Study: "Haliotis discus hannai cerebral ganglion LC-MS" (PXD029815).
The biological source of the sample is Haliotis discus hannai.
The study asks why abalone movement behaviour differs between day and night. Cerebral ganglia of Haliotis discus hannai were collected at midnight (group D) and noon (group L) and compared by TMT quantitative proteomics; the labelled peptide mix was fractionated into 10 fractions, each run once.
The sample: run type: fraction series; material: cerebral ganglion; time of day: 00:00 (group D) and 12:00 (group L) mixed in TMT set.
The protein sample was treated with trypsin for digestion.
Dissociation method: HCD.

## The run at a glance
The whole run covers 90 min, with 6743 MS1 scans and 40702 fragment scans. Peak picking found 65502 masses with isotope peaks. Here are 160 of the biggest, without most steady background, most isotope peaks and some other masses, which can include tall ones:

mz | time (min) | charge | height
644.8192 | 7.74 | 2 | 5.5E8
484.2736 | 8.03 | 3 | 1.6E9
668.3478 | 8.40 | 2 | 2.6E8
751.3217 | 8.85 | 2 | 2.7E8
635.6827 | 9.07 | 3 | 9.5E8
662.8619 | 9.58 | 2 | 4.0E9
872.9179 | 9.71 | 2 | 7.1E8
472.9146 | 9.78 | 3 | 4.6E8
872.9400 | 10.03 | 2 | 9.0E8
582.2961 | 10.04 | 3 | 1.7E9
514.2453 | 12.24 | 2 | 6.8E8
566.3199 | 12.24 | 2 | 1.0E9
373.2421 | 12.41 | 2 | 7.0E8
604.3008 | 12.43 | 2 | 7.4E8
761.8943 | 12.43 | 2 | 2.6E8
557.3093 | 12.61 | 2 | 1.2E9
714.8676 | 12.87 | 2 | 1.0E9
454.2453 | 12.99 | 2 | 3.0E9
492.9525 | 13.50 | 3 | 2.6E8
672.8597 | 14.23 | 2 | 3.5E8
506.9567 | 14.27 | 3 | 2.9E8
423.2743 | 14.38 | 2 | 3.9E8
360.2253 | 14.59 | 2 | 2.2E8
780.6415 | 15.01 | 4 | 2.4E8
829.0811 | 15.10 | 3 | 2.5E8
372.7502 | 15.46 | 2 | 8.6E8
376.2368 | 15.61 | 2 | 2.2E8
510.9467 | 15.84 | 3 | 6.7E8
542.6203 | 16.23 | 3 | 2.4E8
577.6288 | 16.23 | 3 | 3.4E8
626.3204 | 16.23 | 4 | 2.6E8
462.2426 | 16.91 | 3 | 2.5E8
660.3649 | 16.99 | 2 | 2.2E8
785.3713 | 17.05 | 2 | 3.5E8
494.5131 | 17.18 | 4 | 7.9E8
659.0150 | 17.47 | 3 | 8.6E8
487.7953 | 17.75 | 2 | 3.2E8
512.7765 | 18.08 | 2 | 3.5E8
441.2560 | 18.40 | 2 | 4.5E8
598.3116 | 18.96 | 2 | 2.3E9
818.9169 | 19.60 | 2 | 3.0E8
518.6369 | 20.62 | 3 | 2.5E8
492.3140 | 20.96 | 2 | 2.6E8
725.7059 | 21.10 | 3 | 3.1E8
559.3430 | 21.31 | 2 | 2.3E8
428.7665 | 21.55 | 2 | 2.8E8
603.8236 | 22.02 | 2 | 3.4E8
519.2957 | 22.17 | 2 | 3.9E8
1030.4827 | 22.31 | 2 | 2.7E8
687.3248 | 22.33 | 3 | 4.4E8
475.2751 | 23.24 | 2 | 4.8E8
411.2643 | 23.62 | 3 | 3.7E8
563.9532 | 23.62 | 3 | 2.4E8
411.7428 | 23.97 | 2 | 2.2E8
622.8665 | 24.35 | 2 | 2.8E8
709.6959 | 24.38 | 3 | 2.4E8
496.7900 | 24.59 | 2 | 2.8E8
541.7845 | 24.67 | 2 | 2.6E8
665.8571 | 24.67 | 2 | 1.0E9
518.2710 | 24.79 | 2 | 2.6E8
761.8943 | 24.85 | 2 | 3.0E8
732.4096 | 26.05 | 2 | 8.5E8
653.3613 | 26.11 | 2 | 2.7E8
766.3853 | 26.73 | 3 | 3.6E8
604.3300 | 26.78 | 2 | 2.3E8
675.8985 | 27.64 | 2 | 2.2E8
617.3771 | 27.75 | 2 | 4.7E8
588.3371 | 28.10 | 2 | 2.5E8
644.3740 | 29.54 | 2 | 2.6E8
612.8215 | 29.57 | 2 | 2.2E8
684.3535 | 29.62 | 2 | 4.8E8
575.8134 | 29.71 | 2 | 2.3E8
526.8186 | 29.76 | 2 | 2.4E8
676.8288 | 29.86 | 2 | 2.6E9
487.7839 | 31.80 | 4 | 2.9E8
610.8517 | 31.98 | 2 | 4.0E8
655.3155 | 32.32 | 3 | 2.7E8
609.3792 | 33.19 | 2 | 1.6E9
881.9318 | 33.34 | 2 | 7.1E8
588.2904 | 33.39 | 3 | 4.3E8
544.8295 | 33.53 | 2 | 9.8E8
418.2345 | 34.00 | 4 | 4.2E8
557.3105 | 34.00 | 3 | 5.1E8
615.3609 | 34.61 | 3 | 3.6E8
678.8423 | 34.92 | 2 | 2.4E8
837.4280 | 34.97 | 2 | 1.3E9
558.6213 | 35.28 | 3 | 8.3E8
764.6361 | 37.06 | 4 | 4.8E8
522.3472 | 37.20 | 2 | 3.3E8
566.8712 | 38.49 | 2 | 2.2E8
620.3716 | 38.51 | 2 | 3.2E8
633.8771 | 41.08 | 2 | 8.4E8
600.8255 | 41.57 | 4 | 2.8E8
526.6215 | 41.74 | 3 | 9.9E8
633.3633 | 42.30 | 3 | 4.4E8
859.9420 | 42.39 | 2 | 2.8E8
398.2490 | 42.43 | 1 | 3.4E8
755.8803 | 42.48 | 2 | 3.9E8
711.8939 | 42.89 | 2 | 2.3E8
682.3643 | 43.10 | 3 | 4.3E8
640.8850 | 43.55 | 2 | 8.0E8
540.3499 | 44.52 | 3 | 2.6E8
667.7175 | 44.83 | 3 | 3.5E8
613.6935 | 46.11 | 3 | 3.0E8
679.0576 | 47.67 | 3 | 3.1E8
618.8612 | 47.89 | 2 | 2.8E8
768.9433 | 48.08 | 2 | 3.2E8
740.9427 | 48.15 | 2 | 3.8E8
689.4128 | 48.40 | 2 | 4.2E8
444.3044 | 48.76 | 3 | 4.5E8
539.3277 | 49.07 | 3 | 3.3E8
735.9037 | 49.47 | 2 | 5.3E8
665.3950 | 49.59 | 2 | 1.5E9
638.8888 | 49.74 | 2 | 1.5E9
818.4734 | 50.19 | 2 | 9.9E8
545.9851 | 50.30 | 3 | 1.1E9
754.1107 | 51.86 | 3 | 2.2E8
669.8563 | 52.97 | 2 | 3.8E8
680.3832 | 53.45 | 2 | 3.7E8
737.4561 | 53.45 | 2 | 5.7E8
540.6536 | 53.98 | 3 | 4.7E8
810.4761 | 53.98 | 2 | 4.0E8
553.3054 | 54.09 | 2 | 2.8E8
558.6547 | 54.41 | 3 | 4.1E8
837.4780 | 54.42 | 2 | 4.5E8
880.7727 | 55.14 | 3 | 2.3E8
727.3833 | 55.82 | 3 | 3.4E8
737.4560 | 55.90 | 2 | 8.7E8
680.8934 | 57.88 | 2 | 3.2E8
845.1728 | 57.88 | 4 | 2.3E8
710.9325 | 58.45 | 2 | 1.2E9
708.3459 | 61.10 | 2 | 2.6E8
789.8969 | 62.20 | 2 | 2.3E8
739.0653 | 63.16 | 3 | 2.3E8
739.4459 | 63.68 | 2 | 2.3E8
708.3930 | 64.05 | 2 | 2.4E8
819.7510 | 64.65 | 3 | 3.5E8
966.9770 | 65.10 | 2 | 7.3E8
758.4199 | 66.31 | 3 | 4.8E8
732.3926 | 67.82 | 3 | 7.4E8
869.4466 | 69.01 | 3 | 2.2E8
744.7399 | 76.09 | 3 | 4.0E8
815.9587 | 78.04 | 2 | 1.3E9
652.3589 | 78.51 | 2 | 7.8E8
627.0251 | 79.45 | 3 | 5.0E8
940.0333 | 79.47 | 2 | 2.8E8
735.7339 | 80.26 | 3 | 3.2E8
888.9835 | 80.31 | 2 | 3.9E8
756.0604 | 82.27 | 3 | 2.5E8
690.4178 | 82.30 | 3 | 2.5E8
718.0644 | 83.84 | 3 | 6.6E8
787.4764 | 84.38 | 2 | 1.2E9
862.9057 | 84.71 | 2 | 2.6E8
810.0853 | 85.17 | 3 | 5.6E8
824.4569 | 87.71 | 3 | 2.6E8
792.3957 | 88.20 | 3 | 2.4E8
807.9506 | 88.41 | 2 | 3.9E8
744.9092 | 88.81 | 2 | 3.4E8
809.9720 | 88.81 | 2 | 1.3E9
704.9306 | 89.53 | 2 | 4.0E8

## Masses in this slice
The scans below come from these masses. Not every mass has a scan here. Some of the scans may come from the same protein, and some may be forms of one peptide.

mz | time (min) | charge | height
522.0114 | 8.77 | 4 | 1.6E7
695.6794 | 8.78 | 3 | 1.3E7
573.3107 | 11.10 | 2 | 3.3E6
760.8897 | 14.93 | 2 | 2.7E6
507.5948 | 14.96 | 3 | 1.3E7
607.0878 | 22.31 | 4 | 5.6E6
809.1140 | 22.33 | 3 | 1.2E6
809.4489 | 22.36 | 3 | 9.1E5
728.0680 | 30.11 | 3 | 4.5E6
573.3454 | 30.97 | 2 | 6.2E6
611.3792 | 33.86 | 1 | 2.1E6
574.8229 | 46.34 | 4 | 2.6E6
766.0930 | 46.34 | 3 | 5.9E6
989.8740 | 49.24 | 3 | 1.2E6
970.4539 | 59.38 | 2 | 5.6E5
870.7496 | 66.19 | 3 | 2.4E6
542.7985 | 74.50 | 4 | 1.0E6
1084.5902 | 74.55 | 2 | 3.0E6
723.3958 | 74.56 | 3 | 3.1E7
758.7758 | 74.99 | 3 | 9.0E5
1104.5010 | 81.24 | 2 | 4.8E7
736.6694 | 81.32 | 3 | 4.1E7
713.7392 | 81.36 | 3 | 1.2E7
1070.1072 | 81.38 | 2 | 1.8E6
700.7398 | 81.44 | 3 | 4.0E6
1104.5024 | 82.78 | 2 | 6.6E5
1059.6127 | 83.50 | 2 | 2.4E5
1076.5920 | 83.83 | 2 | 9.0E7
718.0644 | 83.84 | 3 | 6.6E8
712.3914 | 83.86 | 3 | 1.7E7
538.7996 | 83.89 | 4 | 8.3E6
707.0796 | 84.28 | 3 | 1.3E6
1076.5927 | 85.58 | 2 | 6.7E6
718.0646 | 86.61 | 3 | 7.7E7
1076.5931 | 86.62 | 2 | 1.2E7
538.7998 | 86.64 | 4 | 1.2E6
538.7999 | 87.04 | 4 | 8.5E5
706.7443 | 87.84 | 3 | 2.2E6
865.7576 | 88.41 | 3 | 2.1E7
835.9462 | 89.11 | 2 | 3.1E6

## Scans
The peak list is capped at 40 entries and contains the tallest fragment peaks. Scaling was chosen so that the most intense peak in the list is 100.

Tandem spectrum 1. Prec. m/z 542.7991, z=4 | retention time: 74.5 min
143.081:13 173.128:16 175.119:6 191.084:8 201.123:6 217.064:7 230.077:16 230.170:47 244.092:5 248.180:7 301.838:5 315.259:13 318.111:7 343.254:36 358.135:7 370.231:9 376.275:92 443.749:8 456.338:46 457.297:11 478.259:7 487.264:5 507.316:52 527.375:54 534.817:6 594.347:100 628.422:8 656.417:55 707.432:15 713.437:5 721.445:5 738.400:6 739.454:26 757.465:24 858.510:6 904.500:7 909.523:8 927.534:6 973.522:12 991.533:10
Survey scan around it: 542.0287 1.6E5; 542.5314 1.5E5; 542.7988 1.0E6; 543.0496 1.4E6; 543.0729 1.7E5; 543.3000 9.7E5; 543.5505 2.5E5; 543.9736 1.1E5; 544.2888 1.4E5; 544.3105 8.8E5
Proposed peptide: [TMT6plex]-ILAETM[Oxidation]SINDQLSMK[TMT6plex] (confidence 99%)
Peak annotations: {"173.13": "internal SI-CO", "201.12": "internal SI", "230.08": "internal ND", "230.17": "tag ion", "244.09": "internal DQ", "315.26": "a1", "343.25": "b1", "358.14": "internal NDQ", "376.28": "y1", "456.34": "b2", "507.32": "y2", "527.38": "b3", "594.35": "y3", "628.42": "a4", "656.42": "b4", "707.43": "y4", "739.45": "b5-H2O", "757.47": "b5", "904.50": "b6", "927.53": "b7-CH4SO", "973.52": "b7-H2O", "991.53": "b7"}

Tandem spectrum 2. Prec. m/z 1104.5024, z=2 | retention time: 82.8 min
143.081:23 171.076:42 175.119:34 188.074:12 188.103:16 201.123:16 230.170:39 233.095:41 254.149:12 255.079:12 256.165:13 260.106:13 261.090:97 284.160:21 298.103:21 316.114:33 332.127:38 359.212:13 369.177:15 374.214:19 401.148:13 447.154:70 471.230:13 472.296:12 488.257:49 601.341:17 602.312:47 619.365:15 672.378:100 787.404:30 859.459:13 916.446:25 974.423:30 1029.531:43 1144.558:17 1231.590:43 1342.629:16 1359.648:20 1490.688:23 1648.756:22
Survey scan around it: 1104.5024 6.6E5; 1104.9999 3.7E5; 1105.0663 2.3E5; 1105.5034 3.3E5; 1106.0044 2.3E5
Proposed peptide: MEADISAMQSDLEDAINAQR (confidence 99%)
Peak annotations: {"175.12": "y1", "201.12": "internal IS", "233.10": "a2", "260.11": "internal MQ", "261.09": "b2", "298.10": "internal EAD-H2O", "316.11": "internal EAD", "332.13": "b3", "374.21": "y3", "447.15": "b4", "471.23": "y4-NH3", "488.26": "y4", "601.34": "y5", "672.38": "y6", "787.40": "y7", "916.45": "y8", "1029.53": "y9", "1144.56": "y10", "1231.59": "y11", "1342.63": "y12-NH3", "1359.65": "y12", "1490.69": "y13", "1648.76": "y15"}

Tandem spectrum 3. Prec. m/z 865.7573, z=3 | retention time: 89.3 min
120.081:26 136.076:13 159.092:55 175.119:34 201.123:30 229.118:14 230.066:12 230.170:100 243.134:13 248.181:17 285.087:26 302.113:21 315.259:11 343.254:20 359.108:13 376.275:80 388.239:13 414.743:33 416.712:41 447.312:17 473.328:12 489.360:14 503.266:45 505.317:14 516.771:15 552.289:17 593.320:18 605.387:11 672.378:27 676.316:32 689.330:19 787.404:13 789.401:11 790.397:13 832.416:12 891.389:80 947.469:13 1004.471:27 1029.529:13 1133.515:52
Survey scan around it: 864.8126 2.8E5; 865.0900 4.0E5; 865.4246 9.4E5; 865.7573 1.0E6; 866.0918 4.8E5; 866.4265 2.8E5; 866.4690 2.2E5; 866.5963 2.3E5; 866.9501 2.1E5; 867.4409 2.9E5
Proposed peptide: [TMT6plex]-RMEADISAMQSDLEDAINAQR selected as M+2 (confidence 90%)
Peak annotations: {"175.12": "y1", "230.17": "tag ion", "416.71": "b5++", "516.77": "b7++", "552.29": "b8++", "672.38": "y6", "787.40": "y7", "832.42": "b5", "1029.53": "y9"}

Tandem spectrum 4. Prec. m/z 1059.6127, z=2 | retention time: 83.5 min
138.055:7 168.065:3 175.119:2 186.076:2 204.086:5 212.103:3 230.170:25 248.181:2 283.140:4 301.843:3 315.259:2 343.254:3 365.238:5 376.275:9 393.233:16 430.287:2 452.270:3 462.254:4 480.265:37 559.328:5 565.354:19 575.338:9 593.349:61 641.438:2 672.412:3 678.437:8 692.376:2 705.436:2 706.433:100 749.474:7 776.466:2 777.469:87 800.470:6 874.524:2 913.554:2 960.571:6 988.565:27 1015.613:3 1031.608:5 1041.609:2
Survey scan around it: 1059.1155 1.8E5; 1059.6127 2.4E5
Proposed peptide: [TMT6plex]-LSELQIQVTALSNDK[TMT6plex] selected as M+1 (confidence 90%)
Peak annotations: {"230.17": "tag ion", "315.26": "a1", "343.25": "b1", "376.28": "y1", "430.29": "b2", "559.33": "b3", "672.41": "b4", "692.38": "y4", "800.47": "b5", "913.55": "b6", "1041.61": "b7"}

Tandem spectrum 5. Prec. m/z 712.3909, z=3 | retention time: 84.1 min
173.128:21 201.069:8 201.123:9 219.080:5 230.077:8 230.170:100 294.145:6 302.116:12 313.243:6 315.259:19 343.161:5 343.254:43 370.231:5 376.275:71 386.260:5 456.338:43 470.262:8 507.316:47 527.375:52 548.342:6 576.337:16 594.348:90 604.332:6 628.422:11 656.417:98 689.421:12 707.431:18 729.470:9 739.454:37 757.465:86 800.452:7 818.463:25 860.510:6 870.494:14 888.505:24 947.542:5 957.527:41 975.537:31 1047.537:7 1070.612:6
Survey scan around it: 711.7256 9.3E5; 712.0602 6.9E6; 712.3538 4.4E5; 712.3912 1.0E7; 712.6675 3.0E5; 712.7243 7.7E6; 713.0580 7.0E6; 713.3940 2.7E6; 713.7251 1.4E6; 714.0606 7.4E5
Relative to scan 1, the neutral mass is about 33.02 Da lighter. Recurring here: that scan's b2, b3, b4, b5, y1, y2, y3 and y4.
Proposed peptide: [TMT6plex]-ILAETMSINDQ[Ammonia-loss]LSMK[TMT6plex] (confidence 55%); alternatively [TMT6plex]-ILAETMSIN[Ammonia-loss]DQLSMK[TMT6plex] (confidence 20%)
The peaks do not settle the modification site.
Peak annotations, assuming the first: {"173.13": "internal SI-CO", "201.07": "internal MS-H2O", "201.12": "internal SI", "219.08": "internal MS", "230.08": "internal ND", "230.17": "tag ion", "315.26": "a1", "343.16": "internal IND", "343.25": "b1", "376.28": "y1", "456.34": "b2", "507.32": "y2", "527.38": "b3", "576.34": "y3-H2O", "594.35": "y3", "628.42": "a4", "656.42": "b4", "689.42": "y4-H2O", "707.43": "y4", "729.47": "a5", "739.45": "b5-H2O", "757.47": "b5", "800.45": "y5-H2O", "818.46": "y5", "860.51": "a6", "870.49": "b6-H2O", "888.51": "b6", "947.54": "a7", "957.53": "b7-H2O", "975.54": "b7", "1047.54": "y7", "1070.61": "b8-H2O"}

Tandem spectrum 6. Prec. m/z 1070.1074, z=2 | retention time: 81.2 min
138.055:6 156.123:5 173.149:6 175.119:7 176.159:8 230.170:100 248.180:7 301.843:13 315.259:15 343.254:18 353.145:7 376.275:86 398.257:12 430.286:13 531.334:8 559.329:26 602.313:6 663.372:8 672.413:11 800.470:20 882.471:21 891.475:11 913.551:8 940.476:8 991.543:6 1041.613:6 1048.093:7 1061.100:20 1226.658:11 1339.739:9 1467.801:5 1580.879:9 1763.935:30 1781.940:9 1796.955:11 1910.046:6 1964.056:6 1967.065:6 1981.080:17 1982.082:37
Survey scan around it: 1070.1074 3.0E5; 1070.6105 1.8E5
Proposed peptide: [TMT6plex]-LSELQIQVTALSNDK[TMT6plex] plus a sodium ion in place of a proton (+21.982 Da), site not determined (confidence 90%)
Peak annotations: {"230.17": "tag ion", "315.26": "a1", "343.25": "b1", "376.28": "y1", "430.29": "b2", "531.33": "a3", "559.33": "b3", "672.41": "b4", "800.47": "b5", "913.55": "b6", "1041.61": "b7", "1061.10": "p-H2O++", "1226.66": "y9", "1339.74": "y10", "1467.80": "y11", "1580.88": "y12", "1763.94": "b14", "1796.96": "y14"}

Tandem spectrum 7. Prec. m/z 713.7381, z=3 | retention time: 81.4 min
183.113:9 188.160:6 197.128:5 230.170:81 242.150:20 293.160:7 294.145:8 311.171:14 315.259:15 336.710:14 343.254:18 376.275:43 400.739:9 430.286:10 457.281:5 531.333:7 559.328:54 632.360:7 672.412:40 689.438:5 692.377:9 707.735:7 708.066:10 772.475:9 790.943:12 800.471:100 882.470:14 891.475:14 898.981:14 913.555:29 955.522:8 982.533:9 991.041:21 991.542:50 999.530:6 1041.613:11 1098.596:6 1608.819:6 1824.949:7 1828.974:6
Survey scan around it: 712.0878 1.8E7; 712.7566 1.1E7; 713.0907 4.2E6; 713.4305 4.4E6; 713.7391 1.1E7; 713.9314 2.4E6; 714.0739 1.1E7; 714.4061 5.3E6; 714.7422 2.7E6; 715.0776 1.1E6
The same neutral mass as scan 6, in a different charge state and at about the same time. Shared peaks include that scan's b1, b2, b3, b4, b5, b6, b7 and y1.
Proposed peptide: [TMT6plex]-LSELQIQVTALSNDK[TMT6plex] with a sodium ion in place of a proton (+21.982 Da) (unlocalised) (confidence 90%)
Peak annotations: {"230.17": "tag ion", "242.15": "internal LQ", "315.26": "a1", "343.25": "b1", "376.28": "y1", "430.29": "b2", "531.33": "a3", "559.33": "b3", "672.41": "b4", "707.74": "p-H2O+++", "708.07": "p-NH3+++", "772.48": "a5", "790.94": "y12++", "800.47": "b5", "898.98": "y14++", "913.56": "b6", "999.53": "y7", "1041.61": "b7", "1098.60": "y8"}

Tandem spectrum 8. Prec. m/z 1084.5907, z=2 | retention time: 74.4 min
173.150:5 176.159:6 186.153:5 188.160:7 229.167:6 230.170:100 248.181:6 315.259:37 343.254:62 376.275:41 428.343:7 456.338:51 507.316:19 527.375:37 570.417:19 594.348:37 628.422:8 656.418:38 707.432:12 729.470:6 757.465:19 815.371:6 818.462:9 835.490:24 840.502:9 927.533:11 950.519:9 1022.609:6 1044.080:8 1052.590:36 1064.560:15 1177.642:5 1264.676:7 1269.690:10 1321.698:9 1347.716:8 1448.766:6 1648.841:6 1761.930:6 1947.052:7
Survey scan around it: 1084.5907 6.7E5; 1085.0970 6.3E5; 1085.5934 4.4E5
The same neutral mass as scan 1, at another charge and at about the same time. Recurring here: that scan's b2, b3, b4, b5, y1, y2, y3 and y4.
Proposed peptide: [TMT6plex]-ILAETM[Oxidation]SINDQLSMK[TMT6plex] (confidence 99%)
Peak annotations: {"230.17": "tag ion", "315.26": "a1", "343.25": "b1", "376.28": "y1", "428.34": "a2", "456.34": "b2", "507.32": "y2", "527.38": "b3", "594.35": "y3", "628.42": "a4", "656.42": "b4", "707.43": "y4", "729.47": "a5", "757.47": "b5", "818.46": "y5-NH3", "835.49": "y5", "840.50": "b6-CH4SO", "927.53": "b7-CH4SO", "950.52": "y6", "1052.59": "p-CH4SO++", "1064.56": "y7", "1177.64": "y8", "1264.68": "y9", "1269.69": "b10-CH4SO", "1347.72": "y10-CH4SO", "1448.77": "y11-CH4SO", "1648.84": "y13-CH4SO", "1761.93": "y14-CH4SO"}

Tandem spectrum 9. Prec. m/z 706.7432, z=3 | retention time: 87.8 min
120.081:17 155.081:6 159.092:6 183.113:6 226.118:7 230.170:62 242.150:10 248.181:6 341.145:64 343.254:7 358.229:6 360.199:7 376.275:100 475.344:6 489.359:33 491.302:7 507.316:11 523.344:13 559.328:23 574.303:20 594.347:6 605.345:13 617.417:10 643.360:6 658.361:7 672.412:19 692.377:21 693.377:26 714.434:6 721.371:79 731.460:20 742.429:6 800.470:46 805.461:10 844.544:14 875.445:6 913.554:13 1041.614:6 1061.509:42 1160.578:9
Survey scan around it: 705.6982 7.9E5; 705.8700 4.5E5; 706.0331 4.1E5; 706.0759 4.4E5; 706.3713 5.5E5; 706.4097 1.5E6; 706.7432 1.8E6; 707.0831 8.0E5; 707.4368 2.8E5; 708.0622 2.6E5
Proposed peptide: [TMT6plex]-LSELQIQVTALSNDK[TMT6plex] selected as M+1 (confidence 98%)
Peak annotations: {"230.17": "tag ion", "343.25": "b1", "376.28": "y1", "491.30": "y2", "559.33": "b3", "605.35": "y3", "672.41": "b4", "692.38": "y4", "693.38": "y4 isotope", "800.47": "b5", "805.46": "y5", "913.55": "b6", "1041.61": "b7"}

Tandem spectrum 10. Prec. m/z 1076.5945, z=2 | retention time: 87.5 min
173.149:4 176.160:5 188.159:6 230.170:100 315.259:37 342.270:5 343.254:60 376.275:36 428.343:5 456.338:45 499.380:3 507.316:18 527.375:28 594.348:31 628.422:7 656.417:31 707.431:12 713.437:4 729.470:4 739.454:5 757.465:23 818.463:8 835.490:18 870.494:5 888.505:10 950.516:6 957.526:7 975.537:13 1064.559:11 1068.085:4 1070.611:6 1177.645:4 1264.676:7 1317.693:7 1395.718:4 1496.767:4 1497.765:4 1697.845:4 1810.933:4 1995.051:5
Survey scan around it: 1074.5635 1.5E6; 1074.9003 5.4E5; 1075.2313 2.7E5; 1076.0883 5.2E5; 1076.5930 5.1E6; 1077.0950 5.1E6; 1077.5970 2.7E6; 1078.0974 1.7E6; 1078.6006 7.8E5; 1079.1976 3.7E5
Against scan 8, the neutral mass is about 15.99 Da lighter. The peaks in common include that scan's y2, y3, y4, y5, y6, y7, y8 and y9.
Proposed peptide: [TMT6plex]-ILAETMSINDQLSMK[TMT6plex] (confidence 99%)
Peak annotations: {"230.17": "tag ion", "315.26": "a1", "343.25": "b1", "376.28": "y1", "428.34": "a2", "456.34": "b2", "499.38": "a3", "507.32": "y2", "527.38": "b3", "594.35": "y3", "628.42": "a4", "656.42": "b4", "707.43": "y4", "729.47": "a5", "739.45": "b5-H2O", "757.47": "b5", "818.46": "y5-NH3", "835.49": "y5", "870.49": "b6-H2O", "888.51": "b6", "950.52": "y6", "957.53": "b7-H2O", "975.54": "b7", "1064.56": "y7", "1068.09": "p-NH3++", "1070.61": "b8-H2O", "1177.65": "y8", "1264.68": "y9", "1317.69": "b10", "1395.72": "y10", "1496.77": "y11", "1497.77": "y11 isotope"}

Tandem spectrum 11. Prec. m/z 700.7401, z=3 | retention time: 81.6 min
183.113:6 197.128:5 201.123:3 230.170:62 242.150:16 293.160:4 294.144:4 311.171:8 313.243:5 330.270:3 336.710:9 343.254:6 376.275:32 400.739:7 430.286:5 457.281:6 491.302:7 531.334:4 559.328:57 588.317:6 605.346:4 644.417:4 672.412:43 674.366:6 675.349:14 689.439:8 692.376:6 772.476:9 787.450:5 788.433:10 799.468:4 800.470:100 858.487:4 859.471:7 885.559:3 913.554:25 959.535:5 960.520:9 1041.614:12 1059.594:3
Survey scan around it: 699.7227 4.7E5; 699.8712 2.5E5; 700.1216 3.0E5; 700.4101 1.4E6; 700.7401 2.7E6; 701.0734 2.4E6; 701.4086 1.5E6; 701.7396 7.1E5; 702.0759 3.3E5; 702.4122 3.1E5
Proposed peptide: not identified

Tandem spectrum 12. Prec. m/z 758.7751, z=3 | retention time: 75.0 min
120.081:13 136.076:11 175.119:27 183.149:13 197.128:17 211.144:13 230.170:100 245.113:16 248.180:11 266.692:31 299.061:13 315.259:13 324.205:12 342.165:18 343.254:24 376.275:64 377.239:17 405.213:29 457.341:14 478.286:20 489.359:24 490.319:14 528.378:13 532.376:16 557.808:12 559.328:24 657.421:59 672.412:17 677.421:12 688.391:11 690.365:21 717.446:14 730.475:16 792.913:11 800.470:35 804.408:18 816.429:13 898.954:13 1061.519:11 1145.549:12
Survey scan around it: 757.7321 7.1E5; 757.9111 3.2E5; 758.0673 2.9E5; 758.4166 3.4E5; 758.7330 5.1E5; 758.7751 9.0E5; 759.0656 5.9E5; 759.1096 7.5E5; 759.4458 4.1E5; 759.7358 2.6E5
Against scan 6, this peptide measures about 135.10 Da heavier. Shared peaks include scan 6's b1, b3, b4 and b5.
Proposed peptide: [TMT6plex]-LSELQIQVTALSN[Deamidated]DK[TMT6plex]R (confidence 75%)
Peak annotations: {"175.12": "y1", "230.17": "tag ion", "266.69": "y2++", "315.26": "a1", "324.21": "y3++", "343.25": "b1", "532.38": "y2", "559.33": "b3", "672.41": "b4", "800.47": "b5"}

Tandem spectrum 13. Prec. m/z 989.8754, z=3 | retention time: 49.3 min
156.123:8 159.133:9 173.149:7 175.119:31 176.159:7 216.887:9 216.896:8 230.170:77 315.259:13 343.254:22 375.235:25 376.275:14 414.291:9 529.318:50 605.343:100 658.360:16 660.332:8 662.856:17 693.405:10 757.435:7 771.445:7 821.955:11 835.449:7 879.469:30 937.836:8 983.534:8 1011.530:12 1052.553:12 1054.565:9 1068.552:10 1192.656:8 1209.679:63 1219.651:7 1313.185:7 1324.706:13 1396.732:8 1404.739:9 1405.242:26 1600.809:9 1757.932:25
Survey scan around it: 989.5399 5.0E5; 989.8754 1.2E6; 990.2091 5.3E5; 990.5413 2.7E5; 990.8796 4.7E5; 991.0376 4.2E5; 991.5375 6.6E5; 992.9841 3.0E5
Proposed peptide: [TMT6plex]-LADELK[TMT6plex]QEQEN[Deamidated]YK[TMT6plex]NAESLR selected as M+1 (confidence 90%)
Peak annotations: {"175.12": "y1", "230.17": "tag ion", "315.26": "a1", "343.25": "b1", "375.24": "y3", "414.29": "b2", "529.32": "b3", "605.34": "y8++", "658.36": "b4", "662.86": "y9++", "693.41": "b8++", "757.44": "b9++", "771.45": "b5", "821.96": "b10++", "879.47": "b11++", "983.53": "p-H2O+++", "1192.66": "y8-NH3", "1209.68": "y8", "1219.65": "y16++", "1324.71": "y9", "1757.93": "b11"}

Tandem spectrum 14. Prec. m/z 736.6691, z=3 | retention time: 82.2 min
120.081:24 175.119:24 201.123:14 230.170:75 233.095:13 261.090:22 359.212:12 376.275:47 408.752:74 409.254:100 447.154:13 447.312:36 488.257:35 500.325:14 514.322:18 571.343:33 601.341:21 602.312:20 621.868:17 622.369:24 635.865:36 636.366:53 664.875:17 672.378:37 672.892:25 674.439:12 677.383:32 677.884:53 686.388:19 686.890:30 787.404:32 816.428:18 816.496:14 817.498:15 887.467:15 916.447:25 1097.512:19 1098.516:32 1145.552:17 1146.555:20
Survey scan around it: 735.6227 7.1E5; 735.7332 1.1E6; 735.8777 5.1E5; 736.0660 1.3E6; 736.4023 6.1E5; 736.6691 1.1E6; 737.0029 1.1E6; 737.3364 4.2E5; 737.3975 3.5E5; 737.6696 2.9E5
The same neutral mass as scan 2, at another charge. The peaks in common include that scan's b2, b4, y1, y4, y5, y6, y7 and y8.
Proposed peptide: MEADISAMQSDLEDAINAQR (confidence 90%)
Peak annotations: {"175.12": "y1", "233.10": "a2", "261.09": "b2", "447.15": "b4", "488.26": "y4", "601.34": "y5", "672.38": "y6", "787.40": "y7", "916.45": "y8"}

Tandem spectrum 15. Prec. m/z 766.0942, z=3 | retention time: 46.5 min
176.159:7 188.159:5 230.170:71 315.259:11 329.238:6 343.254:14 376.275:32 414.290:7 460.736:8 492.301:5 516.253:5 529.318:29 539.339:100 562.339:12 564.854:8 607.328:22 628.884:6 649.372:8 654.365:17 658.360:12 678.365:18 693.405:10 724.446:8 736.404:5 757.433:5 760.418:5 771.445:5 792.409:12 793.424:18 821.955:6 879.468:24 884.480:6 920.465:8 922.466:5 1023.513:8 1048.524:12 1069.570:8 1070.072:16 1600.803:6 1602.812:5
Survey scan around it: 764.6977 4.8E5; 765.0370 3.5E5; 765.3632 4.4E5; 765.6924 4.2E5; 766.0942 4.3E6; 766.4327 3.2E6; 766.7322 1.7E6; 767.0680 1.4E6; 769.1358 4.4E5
Proposed peptide: [TMT6plex]-LADELK[TMT6plex]QEQEN[Deamidated]YK[TMT6plex] (confidence 99%)
Peak annotations: {"230.17": "tag ion", "315.26": "a1", "343.25": "b1", "376.28": "y1", "414.29": "b2", "529.32": "b3", "539.34": "y2", "564.85": "b6++", "628.88": "b7++", "654.37": "y3", "658.36": "b4", "693.41": "b8++", "757.43": "b9++", "760.42": "p-NH3+++", "771.45": "b5", "821.96": "b10++", "879.47": "b11++", "884.48": "y10++"}

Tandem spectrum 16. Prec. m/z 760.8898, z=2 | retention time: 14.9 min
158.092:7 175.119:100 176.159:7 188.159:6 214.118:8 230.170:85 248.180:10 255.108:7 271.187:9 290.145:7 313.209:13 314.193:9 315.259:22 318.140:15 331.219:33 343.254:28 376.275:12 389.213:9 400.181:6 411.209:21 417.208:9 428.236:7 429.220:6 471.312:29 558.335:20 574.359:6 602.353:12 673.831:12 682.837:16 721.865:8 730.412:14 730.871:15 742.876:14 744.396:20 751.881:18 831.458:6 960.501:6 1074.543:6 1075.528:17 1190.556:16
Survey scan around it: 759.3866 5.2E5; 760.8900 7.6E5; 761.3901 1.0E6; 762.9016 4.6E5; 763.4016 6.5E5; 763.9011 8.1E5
Proposed peptide: [TMT6plex]-IQMQTEDDRR (confidence 99%)
Peak annotations: {"158.09": "y1-NH3", "175.12": "y1", "230.17": "tag ion", "313.21": "y2-H2O", "314.19": "y2-NH3", "315.26": "a1", "331.22": "y2", "343.25": "b1", "428.24": "y3-H2O", "429.22": "y3-NH3", "471.31": "b2", "574.36": "a3", "602.35": "b3", "673.83": "b9++", "730.41": "b4", "751.88": "p-H2O++", "831.46": "b5", "960.50": "b6", "1075.53": "b7", "1190.56": "b8"}

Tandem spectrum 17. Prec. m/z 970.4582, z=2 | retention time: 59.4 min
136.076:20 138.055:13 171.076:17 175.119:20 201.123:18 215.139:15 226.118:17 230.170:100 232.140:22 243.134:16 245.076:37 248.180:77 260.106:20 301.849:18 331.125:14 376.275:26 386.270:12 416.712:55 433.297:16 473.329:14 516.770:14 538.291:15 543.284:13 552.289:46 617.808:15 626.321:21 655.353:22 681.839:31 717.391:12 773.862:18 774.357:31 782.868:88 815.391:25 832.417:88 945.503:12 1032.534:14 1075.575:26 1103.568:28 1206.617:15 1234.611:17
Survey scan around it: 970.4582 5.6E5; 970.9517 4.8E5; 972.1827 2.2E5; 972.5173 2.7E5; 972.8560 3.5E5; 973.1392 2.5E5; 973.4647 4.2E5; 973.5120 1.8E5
Proposed peptide: [TMT6plex]-RMEADISAMQSDLED (confidence 90%)
Peak annotations: {"201.12": "internal IS", "215.14": "internal LE-CO", "230.17": "tag ion", "243.13": "internal LE", "245.08": "y2-H2O", "260.11": "internal MQ", "331.13": "internal QSD", "386.27": "b1", "516.77": "b7++", "543.28": "b8-H2O++", "552.29": "b8++", "617.81": "b9++", "681.84": "b10++", "717.39": "b4", "773.86": "b12-H2O++", "774.36": "b12-NH3++", "782.87": "b12++", "815.39": "b5-NH3", "832.42": "b5", "945.50": "b6", "1032.53": "b7", "1075.58": "a8", "1103.57": "b8", "1206.62": "a9", "1234.61": "b9"}

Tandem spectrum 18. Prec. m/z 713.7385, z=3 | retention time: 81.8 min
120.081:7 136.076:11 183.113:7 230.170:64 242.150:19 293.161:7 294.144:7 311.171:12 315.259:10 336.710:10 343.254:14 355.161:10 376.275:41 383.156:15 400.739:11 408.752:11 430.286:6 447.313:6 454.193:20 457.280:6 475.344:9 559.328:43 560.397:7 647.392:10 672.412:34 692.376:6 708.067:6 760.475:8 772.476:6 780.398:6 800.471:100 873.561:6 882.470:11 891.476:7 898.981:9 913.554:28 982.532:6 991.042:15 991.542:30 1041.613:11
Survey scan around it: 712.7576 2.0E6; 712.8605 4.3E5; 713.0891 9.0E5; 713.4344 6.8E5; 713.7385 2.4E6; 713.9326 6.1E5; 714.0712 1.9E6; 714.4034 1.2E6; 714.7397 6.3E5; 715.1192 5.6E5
Same precursor as scan 7 and at about the same time. The peaks in common include that scan's b2, b3, b4, b5, b6, b7, y1 and y14++.
Proposed peptide: [TMT6plex]-LSELQIQVTALSNDK[TMT6plex] + a sodium ion in place of a proton (+21.982 Da) (site open) (confidence 90%)
Peak annotations: {"230.17": "tag ion", "242.15": "internal LQ", "315.26": "a1", "343.25": "b1", "376.28": "y1", "430.29": "b2", "559.33": "b3", "672.41": "b4", "708.07": "p-NH3+++", "772.48": "a5", "800.47": "b5", "898.98": "y14++", "913.55": "b6", "1041.61": "b7"}

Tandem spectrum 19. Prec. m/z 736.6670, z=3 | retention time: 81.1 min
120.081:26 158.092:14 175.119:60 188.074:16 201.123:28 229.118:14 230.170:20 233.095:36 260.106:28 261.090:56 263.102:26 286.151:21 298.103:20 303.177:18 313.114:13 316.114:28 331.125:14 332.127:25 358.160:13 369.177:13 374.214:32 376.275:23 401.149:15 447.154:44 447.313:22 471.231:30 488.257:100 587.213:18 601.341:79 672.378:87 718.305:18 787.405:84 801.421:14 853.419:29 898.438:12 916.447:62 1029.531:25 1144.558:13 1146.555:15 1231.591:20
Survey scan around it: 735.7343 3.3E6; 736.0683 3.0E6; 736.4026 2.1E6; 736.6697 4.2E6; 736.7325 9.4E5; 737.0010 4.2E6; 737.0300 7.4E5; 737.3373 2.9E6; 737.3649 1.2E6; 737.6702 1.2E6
Same precursor as scan 14. Shared peaks include scan 14's b2, b4, y1, y4, y5, y6, y7 and y8.
Proposed peptide: MEADISAMQSDLEDAINAQR (confidence 99%)
Peak annotations: {"158.09": "y1-NH3", "175.12": "y1", "201.12": "internal IS", "229.12": "internal DI", "233.10": "a2", "260.11": "internal MQ", "261.09": "b2", "286.15": "y2-NH3", "298.10": "internal EAD-H2O", "303.18": "y2", "313.11": "internal QSD-H2O", "316.11": "internal EAD", "331.13": "internal QSD", "332.13": "b3", "358.16": "internal DLE", "374.21": "y3", "447.15": "b4", "471.23": "y4-NH3", "488.26": "y4", "601.34": "y5", "672.38": "y6", "718.31": "b7", "787.41": "y7", "898.44": "y8-H2O", "916.45": "y8", "1029.53": "y9", "1144.56": "y10", "1231.59": "y11"}

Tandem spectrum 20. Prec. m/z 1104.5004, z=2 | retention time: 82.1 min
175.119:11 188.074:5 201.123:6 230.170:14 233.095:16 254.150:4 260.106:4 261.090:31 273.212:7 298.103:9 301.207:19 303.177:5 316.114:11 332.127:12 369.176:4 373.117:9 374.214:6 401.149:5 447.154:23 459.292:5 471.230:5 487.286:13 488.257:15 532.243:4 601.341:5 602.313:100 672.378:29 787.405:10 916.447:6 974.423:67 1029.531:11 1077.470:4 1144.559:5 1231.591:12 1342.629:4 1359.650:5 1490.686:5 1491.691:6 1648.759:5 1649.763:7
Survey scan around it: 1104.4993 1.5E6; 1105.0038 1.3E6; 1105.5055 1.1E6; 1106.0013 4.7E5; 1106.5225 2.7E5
Same neutral mass as scan 14, at another charge and at about the same time. The peaks in common include that scan's b2, b4, y1, y4, y5, y6, y7 and y8.
Proposed peptide: MEADISAMQSDLEDAINAQR (confidence 99%)
Peak annotations: {"175.12": "y1", "201.12": "internal IS", "233.10": "a2", "260.11": "internal MQ", "261.09": "b2", "298.10": "internal EAD-H2O", "303.18": "y2", "316.11": "internal EAD", "332.13": "b3", "374.21": "y3", "447.15": "b4", "471.23": "y4-NH3", "488.26": "y4", "601.34": "y5", "672.38": "y6", "787.41": "y7", "916.45": "y8", "1029.53": "y9", "1144.56": "y10", "1231.59": "y11", "1342.63": "y12-NH3", "1359.65": "y12", "1490.69": "y13", "1491.69": "y13 isotope", "1648.76": "y15", "1649.76": "y15 isotope"}

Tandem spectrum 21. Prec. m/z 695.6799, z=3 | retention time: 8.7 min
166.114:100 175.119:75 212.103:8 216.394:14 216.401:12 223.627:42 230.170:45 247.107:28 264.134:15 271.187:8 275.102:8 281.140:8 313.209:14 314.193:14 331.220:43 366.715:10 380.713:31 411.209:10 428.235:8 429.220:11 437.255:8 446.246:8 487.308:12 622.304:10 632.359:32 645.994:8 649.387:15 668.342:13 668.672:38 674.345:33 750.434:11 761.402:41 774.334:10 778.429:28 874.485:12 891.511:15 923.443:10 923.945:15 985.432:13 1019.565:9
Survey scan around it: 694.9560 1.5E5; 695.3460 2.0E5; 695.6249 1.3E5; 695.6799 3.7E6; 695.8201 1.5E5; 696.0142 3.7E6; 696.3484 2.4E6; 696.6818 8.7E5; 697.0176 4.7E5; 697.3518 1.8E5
Proposed peptide: QYK[TMT6plex]EIQM[Oxidation]QTEDDRR (confidence 99%)
Peak annotations: {"166.11": "y2++", "175.12": "y1", "223.63": "y3++", "230.17": "tag ion", "264.13": "a2", "275.10": "b2-NH3", "281.14": "y4++", "313.21": "y2-H2O", "314.19": "y2-NH3", "331.22": "y2", "380.71": "b4-H2O++", "428.24": "y3-H2O", "429.22": "y3-NH3", "437.26": "b5-H2O++", "446.25": "y3", "487.31": "internal K[TMT6plex]E", "632.36": "b3-NH3", "649.39": "b3", "674.35": "p-CH4SO+++", "750.43": "a4", "761.40": "b4-NH3", "774.33": "y6-NH3", "778.43": "b4", "874.49": "b5-NH3", "891.51": "b5", "1019.57": "b6"}

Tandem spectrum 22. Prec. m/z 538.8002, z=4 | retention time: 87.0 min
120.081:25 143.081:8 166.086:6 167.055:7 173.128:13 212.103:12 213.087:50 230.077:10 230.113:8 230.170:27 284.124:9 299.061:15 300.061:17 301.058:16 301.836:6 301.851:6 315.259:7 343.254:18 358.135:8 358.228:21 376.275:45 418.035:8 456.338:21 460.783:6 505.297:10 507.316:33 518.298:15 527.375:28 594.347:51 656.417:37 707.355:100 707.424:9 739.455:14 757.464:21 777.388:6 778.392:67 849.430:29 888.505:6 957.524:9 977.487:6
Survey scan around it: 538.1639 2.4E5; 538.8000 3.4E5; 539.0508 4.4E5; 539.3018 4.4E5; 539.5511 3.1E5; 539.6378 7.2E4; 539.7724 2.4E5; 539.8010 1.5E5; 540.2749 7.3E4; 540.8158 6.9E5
Same neutral mass as scan 10, at another charge and at about the same time. Shared peaks include that scan's b2, b3, b4, b5, b6, y1, y2 and y3.
Proposed peptide: [TMT6plex]-ILAETMSINDQLSMK[TMT6plex] (confidence 99%)
Peak annotations: {"230.17": "tag ion", "315.26": "a1", "343.25": "b1", "358.14": "internal NDQ", "376.28": "y1", "456.34": "b2", "507.32": "y2", "527.38": "b3", "594.35": "y3", "656.42": "b4", "739.46": "b5-H2O", "757.46": "b5", "888.51": "b6", "957.52": "b7-H2O"}

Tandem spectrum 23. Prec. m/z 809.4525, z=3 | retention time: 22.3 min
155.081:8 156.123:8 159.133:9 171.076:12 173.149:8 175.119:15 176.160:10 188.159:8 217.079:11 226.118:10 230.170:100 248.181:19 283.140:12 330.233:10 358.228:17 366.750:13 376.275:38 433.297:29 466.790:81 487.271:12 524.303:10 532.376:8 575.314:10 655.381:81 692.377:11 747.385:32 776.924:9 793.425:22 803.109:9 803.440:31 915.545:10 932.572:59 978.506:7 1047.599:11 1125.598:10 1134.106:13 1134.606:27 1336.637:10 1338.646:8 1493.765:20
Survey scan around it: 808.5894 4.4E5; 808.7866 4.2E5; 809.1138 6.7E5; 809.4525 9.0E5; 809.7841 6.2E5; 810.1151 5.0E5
Proposed peptide: [TMT6plex]-QEQENYK[TMT6plex]N[Deamidated]AESLRK[TMT6plex] selected as M+1 (confidence 70%)
Peak annotations: {"230.17": "tag ion", "330.23": "a1", "358.23": "b1", "366.75": "y4++", "376.28": "y1", "466.79": "y6++", "487.27": "b2", "524.30": "y7++", "532.38": "y2", "747.39": "b8++", "803.11": "p-H2O+++", "803.44": "p-NH3+++", "915.55": "y6-NH3", "932.57": "y6", "1047.60": "y7", "1493.77": "b8"}

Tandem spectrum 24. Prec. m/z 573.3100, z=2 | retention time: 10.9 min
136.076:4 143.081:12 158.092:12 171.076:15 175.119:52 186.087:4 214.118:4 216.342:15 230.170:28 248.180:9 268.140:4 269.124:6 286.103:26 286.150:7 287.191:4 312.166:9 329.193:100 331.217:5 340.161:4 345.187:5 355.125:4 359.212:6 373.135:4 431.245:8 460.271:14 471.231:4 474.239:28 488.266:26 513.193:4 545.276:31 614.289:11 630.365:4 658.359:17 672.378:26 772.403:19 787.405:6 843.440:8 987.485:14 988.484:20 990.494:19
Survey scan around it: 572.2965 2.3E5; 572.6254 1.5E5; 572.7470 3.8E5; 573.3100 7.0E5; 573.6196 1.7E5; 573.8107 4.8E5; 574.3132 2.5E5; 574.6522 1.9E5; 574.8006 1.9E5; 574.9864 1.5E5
Relative to scan 19, the neutral mass is about 1062.37 Da lighter. The peaks in common include that scan's y1, y6 and y7.
Proposed peptide: [TMT6plex]-EDAINAQR (confidence 99%)
Peak annotations: {"158.09": "y1-NH3", "175.12": "y1", "186.09": "internal NA", "230.17": "tag ion", "286.15": "y2-NH3", "331.22": "a1", "359.21": "b1", "471.23": "y4-NH3", "474.24": "b2", "545.28": "b3", "630.37": "a4", "658.36": "b4", "672.38": "y6", "772.40": "b5", "787.41": "y7", "843.44": "b6"}

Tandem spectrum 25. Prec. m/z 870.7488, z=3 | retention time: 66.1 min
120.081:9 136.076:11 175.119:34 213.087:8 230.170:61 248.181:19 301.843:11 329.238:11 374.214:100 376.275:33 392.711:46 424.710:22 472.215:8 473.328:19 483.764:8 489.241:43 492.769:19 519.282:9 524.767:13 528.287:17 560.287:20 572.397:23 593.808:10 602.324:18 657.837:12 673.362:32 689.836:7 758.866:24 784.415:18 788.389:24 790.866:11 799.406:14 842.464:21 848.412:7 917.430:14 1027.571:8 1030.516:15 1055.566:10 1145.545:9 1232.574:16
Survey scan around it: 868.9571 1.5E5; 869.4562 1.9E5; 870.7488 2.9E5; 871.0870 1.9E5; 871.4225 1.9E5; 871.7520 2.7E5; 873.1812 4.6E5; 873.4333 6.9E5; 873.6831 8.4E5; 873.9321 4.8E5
Proposed peptide: [TMT6plex]-RM[Oxidation]EADISAMQSDLEDAIN[Deamidated]AQR (confidence 98%)
Peak annotations: {"175.12": "y1", "230.17": "tag ion", "374.21": "y3", "424.71": "b5++", "472.22": "y4-NH3", "489.24": "y4", "524.77": "b7++", "560.29": "b8++", "602.32": "y5", "673.36": "y6", "689.84": "b10++", "784.42": "b5-CH4SO", "788.39": "y7", "790.87": "b12++", "848.41": "b5", "917.43": "y8", "1030.52": "y9", "1055.57": "b8-CH4SO", "1145.55": "y10", "1232.57": "y11"}

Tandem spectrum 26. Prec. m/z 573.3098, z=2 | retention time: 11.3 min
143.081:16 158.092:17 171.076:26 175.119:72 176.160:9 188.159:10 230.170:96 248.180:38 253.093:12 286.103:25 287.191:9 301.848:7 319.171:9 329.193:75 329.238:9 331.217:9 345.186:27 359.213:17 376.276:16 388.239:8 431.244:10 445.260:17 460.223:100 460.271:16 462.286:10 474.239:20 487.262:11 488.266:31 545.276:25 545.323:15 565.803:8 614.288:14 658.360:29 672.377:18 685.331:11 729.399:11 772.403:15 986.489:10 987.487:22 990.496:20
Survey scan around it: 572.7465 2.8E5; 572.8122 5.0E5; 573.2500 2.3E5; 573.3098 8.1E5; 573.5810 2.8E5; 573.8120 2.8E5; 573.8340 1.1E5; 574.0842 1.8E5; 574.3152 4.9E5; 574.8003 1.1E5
Same precursor as scan 24 and at about the same time. Shared peaks include that scan's b1, b2, b3, b4, b5, y1 and y6.
Proposed peptide: [TMT6plex]-EDAINAQR (confidence 99%)
Peak annotations: {"158.09": "y1-NH3", "175.12": "y1", "230.17": "tag ion", "331.22": "a1", "359.21": "b1", "474.24": "b2", "545.28": "b3", "658.36": "b4", "672.38": "y6", "772.40": "b5"}

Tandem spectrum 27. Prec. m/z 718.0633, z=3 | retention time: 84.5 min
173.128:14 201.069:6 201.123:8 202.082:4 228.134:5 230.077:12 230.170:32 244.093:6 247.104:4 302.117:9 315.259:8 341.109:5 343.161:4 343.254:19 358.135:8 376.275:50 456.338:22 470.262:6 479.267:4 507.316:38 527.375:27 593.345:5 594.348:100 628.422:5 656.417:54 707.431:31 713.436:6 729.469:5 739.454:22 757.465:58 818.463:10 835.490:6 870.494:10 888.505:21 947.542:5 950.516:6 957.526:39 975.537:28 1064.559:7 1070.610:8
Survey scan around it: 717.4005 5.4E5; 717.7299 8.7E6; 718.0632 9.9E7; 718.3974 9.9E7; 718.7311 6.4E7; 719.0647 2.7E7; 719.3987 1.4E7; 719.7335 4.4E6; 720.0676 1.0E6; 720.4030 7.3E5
Same neutral mass as scan 22, in a different charge state, but 2 min earlier. The peaks in common include scan 22's b2, b3, b4, b5, b6, y1, y2 and y3.
Proposed peptide: [TMT6plex]-ILAETMSINDQLSMK[TMT6plex] (confidence 99%)
Peak annotations: {"173.13": "internal SI-CO", "201.12": "internal SI", "202.08": "internal ND-CO", "228.13": "internal IN", "230.08": "internal ND", "230.17": "tag ion", "244.09": "internal DQ", "315.26": "a1", "343.16": "internal IND", "343.25": "b1", "358.14": "internal NDQ", "376.28": "y1", "456.34": "b2", "507.32": "y2", "527.38": "b3", "594.35": "y3", "628.42": "a4", "656.42": "b4", "707.43": "y4", "729.47": "a5", "739.45": "b5-H2O", "757.47": "b5", "818.46": "y5-NH3", "835.49": "y5", "870.49": "b6-H2O", "888.51": "b6", "947.54": "a7", "950.52": "y6", "957.53": "b7-H2O", "975.54": "b7", "1064.56": "y7", "1070.61": "b8-H2O"}

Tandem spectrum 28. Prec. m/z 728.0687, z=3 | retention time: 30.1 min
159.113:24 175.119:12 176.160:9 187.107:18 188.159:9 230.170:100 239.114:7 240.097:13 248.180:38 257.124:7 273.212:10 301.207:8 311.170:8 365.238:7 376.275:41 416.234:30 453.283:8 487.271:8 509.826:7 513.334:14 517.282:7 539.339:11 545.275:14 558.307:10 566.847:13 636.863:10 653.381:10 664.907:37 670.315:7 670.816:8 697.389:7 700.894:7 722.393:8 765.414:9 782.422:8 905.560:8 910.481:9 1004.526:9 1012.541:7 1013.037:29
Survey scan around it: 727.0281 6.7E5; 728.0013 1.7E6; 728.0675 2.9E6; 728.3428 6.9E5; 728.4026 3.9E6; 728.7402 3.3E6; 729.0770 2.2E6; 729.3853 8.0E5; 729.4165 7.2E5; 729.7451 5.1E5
Proposed peptide: [TMT6plex]-ADELK[TMT6plex]QEQENYK[TMT6plex] (confidence 99%)
Peak annotations: {"230.17": "tag ion", "273.21": "a1", "301.21": "b1", "376.28": "y1", "416.23": "b2", "517.28": "a3", "539.34": "y2", "545.28": "b3", "636.86": "b7++", "653.38": "y3", "700.89": "b8++", "722.39": "p-NH3+++", "765.41": "b9++", "782.42": "y4", "910.48": "y5"}

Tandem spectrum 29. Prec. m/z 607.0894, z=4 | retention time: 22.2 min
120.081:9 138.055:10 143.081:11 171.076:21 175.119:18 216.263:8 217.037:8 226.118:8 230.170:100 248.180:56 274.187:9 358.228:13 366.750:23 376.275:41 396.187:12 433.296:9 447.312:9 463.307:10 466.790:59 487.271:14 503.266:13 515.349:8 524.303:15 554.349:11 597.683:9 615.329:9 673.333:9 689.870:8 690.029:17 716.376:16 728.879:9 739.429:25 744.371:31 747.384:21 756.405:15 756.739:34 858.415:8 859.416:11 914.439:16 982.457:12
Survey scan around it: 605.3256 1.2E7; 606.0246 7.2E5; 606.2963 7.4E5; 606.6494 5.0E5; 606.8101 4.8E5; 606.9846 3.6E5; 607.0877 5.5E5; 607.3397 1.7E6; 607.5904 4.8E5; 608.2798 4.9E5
Proposed peptide: [TMT6plex]-QEQENYK[TMT6plex]N[Deamidated]AESLRK[TMT6plex] (confidence 99%)
Peak annotations: {"230.17": "tag ion", "358.23": "b1", "366.75": "y4++", "376.28": "y1", "466.79": "y6++", "487.27": "b2", "515.35": "y2-NH3", "524.30": "y7++", "615.33": "b3", "689.87": "b7++", "716.38": "a4", "744.37": "b4", "747.38": "b8++", "858.42": "b5"}

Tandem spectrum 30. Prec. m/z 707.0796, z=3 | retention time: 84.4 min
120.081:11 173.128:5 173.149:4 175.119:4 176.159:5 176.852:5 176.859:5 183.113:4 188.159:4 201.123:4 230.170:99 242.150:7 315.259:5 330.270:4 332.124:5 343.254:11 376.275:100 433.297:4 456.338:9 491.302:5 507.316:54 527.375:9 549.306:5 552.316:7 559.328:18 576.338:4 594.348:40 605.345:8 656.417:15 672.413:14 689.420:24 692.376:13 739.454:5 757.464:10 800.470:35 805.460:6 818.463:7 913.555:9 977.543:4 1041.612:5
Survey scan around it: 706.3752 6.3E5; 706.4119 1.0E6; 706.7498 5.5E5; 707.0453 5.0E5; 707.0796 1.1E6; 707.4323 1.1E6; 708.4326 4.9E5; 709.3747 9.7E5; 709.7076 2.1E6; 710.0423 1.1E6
Proposed peptide: [TMT6plex]-LSELQIQVTALSNDK[TMT6plex] selected as M+2 (confidence 99%)
Peak annotations: {"230.17": "tag ion", "315.26": "a1", "343.25": "b1", "376.28": "y1", "491.30": "y2", "559.33": "b3", "605.35": "y3", "672.41": "b4", "692.38": "y4", "800.47": "b5", "805.46": "y5", "913.56": "b6", "977.54": "y7", "1041.61": "b7"}

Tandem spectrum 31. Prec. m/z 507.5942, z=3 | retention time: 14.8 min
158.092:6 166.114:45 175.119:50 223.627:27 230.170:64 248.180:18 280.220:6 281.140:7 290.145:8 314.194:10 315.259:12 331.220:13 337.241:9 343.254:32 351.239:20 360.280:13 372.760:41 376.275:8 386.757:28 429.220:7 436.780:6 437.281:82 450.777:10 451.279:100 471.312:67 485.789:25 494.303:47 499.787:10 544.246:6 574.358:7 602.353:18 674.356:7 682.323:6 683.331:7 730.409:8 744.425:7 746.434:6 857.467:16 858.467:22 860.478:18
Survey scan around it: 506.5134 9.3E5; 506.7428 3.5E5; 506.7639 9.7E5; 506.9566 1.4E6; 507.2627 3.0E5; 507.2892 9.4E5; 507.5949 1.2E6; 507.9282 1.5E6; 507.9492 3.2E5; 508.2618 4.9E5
The same neutral mass as scan 16, at another charge and at about the same time. Shared peaks include scan 16's b1, b2, b3, b4, y1 and y2.
Proposed peptide: [TMT6plex]-IQMQTEDDRR (confidence 99%)
Peak annotations: {"158.09": "y1-NH3", "166.11": "y2++", "175.12": "y1", "223.63": "y3++", "230.17": "tag ion", "281.14": "y4++", "314.19": "y2-NH3", "315.26": "a1", "331.22": "y2", "343.25": "b1", "429.22": "y3-NH3", "471.31": "b2", "544.25": "y4-NH3", "574.36": "a3", "602.35": "b3", "730.41": "b4"}

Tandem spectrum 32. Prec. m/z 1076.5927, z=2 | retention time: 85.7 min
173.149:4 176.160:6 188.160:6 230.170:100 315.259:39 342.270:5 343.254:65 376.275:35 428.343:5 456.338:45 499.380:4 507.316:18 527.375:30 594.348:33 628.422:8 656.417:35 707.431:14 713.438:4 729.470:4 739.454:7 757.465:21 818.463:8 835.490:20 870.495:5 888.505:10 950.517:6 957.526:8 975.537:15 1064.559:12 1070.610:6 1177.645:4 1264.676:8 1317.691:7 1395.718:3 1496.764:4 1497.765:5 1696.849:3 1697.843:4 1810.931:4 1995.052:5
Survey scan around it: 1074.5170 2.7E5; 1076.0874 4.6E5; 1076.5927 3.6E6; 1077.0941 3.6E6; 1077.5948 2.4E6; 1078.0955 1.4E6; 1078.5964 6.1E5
The same neutral mass as scan 22, at another charge. Shared peaks include scan 22's b2, b3, b4, b5, b6, y1, y2 and y3.
Proposed peptide: [TMT6plex]-ILAETMSINDQLSMK[TMT6plex] (confidence 99%)
Peak annotations: {"230.17": "tag ion", "315.26": "a1", "343.25": "b1", "376.28": "y1", "428.34": "a2", "456.34": "b2", "499.38": "a3", "507.32": "y2", "527.38": "b3", "594.35": "y3", "628.42": "a4", "656.42": "b4", "707.43": "y4", "729.47": "a5", "739.45": "b5-H2O", "757.47": "b5", "818.46": "y5-NH3", "835.49": "y5", "870.50": "b6-H2O", "888.51": "b6", "950.52": "y6", "957.53": "b7-H2O", "975.54": "b7", "1064.56": "y7", "1070.61": "b8-H2O", "1177.65": "y8", "1264.68": "y9", "1317.69": "b10", "1395.72": "y10", "1496.76": "y11", "1497.77": "y11 isotope", "1696.85": "y13", "1697.84": "y13 isotope"}

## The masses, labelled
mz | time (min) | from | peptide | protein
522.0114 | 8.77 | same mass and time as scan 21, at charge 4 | QYK[TMT6plex]EIQM[Oxidation]QTEDDRR | Paramyosin (A0A286QYA2)
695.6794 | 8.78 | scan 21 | QYK[TMT6plex]EIQM[Oxidation]QTEDDRR | Paramyosin (A0A286QYA2)
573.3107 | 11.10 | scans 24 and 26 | [TMT6plex]-EDAINAQR | Paramyosin (A0A286QYA2)
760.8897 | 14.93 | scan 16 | [TMT6plex]-IQMQTEDDRR | Paramyosin (A0A286QYA2)
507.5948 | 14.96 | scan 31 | [TMT6plex]-IQMQTEDDRR | Paramyosin (A0A286QYA2)
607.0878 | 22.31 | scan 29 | [TMT6plex]-QEQENYK[TMT6plex]N[Deamidated]AESLRK[TMT6plex] | Paramyosin (A0A286QYA2)
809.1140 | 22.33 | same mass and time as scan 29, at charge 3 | [TMT6plex]-QEQENYK[TMT6plex]N[Deamidated]AESLRK[TMT6plex] | Paramyosin (A0A286QYA2)
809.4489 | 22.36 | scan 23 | [TMT6plex]-QEQENYK[TMT6plex]N[Deamidated]AESLRK[TMT6plex] selected as M+1 (uncertain) | Paramyosin (A0A286QYA2), if the peptide is right
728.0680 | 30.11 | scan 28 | [TMT6plex]-ADELK[TMT6plex]QEQENYK[TMT6plex] | Paramyosin (A0A286QYA2)
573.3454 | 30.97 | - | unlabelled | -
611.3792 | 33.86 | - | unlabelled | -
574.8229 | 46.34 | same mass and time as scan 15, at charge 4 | [TMT6plex]-LADELK[TMT6plex]QEQEN[Deamidated]YK[TMT6plex] | Paramyosin (A0A286QYA2)
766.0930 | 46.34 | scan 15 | [TMT6plex]-LADELK[TMT6plex]QEQEN[Deamidated]YK[TMT6plex] | Paramyosin (A0A286QYA2)
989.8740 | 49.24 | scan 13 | [TMT6plex]-LADELK[TMT6plex]QEQEN[Deamidated]YK[TMT6plex]NAESLR selected as M+1 | Paramyosin (A0A286QYA2)
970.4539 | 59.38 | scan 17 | [TMT6plex]-RMEADISAMQSDLED | Paramyosin (A0A286QYA2)
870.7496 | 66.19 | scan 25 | [TMT6plex]-RM[Oxidation]EADISAMQSDLEDAIN[Deamidated]AQR | Paramyosin (A0A286QYA2)
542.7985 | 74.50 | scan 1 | [TMT6plex]-ILAETM[Oxidation]SINDQLSMK[TMT6plex] | Paramyosin (A0A286QYA2)
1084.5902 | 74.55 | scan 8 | [TMT6plex]-ILAETM[Oxidation]SINDQLSMK[TMT6plex] | Paramyosin (A0A286QYA2)
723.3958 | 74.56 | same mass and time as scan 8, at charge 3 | [TMT6plex]-ILAETM[Oxidation]SINDQLSMK[TMT6plex] | Paramyosin (A0A286QYA2)
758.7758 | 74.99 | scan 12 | [TMT6plex]-LSELQIQVTALSN[Deamidated]DK[TMT6plex]R (uncertain) | Paramyosin (A0A286QYA2), if the peptide is right
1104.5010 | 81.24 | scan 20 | MEADISAMQSDLEDAINAQR | Paramyosin (A0A286QYA2)
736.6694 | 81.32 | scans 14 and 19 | MEADISAMQSDLEDAINAQR | Paramyosin (A0A286QYA2)
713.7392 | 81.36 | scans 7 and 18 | [TMT6plex]-LSELQIQVTALSNDK[TMT6plex] plus a sodium ion in place of a proton (+21.982 Da), site not determined | Paramyosin (A0A286QYA2)
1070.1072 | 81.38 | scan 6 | [TMT6plex]-LSELQIQVTALSNDK[TMT6plex] + a sodium ion in place of a proton (+21.982 Da) (site open) | Paramyosin (A0A286QYA2)
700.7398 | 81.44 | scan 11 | unlabelled | -
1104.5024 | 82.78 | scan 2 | MEADISAMQSDLEDAINAQR | Paramyosin (A0A286QYA2)
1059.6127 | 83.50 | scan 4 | [TMT6plex]-LSELQIQVTALSNDK[TMT6plex] selected as M+1 | Paramyosin (A0A286QYA2)
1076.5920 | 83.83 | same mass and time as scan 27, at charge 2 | [TMT6plex]-ILAETMSINDQLSMK[TMT6plex] | Paramyosin (A0A286QYA2)
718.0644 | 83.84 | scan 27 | [TMT6plex]-ILAETMSINDQLSMK[TMT6plex] | Paramyosin (A0A286QYA2)
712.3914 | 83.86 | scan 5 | [TMT6plex]-ILAETMSINDQ[Ammonia-loss]LSMK[TMT6plex] (uncertain) | Paramyosin (A0A286QYA2), if the peptide is right
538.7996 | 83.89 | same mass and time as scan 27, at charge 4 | [TMT6plex]-ILAETMSINDQLSMK[TMT6plex] | Paramyosin (A0A286QYA2)
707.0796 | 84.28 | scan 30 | [TMT6plex]-LSELQIQVTALSNDK[TMT6plex] selected as M+2 | Paramyosin (A0A286QYA2)
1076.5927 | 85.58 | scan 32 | [TMT6plex]-ILAETMSINDQLSMK[TMT6plex] | Paramyosin (A0A286QYA2)
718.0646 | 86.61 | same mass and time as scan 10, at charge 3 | [TMT6plex]-ILAETMSINDQLSMK[TMT6plex] | Paramyosin (A0A286QYA2)
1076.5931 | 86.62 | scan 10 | [TMT6plex]-ILAETMSINDQLSMK[TMT6plex] | Paramyosin (A0A286QYA2)
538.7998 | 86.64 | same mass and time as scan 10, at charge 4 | [TMT6plex]-ILAETMSINDQLSMK[TMT6plex] | Paramyosin (A0A286QYA2)
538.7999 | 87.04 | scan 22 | [TMT6plex]-ILAETMSINDQLSMK[TMT6plex] | Paramyosin (A0A286QYA2)
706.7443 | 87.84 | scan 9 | [TMT6plex]-LSELQIQVTALSNDK[TMT6plex] selected as M+1 | Paramyosin (A0A286QYA2)
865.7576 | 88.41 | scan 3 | [TMT6plex]-RMEADISAMQSDLEDAINAQR selected as M+2 | Paramyosin (A0A286QYA2)
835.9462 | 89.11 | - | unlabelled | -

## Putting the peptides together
- Scans 1, 2, 3, 4, 6, 7, 8, 9, 10, 13, 14, 15, 16, 17, 18, 19, 20, 21, 22, 24, 25, 26, 27, 28, 29, 30, 31 and 32: 12 peptides of Paramyosin (A0A286QYA2, Haliotis discus). These scans cover residues 636-650, 652-672, 688-707 and 769-797 of its 860 residues. Scans 5, 12 and 23 may belong here too.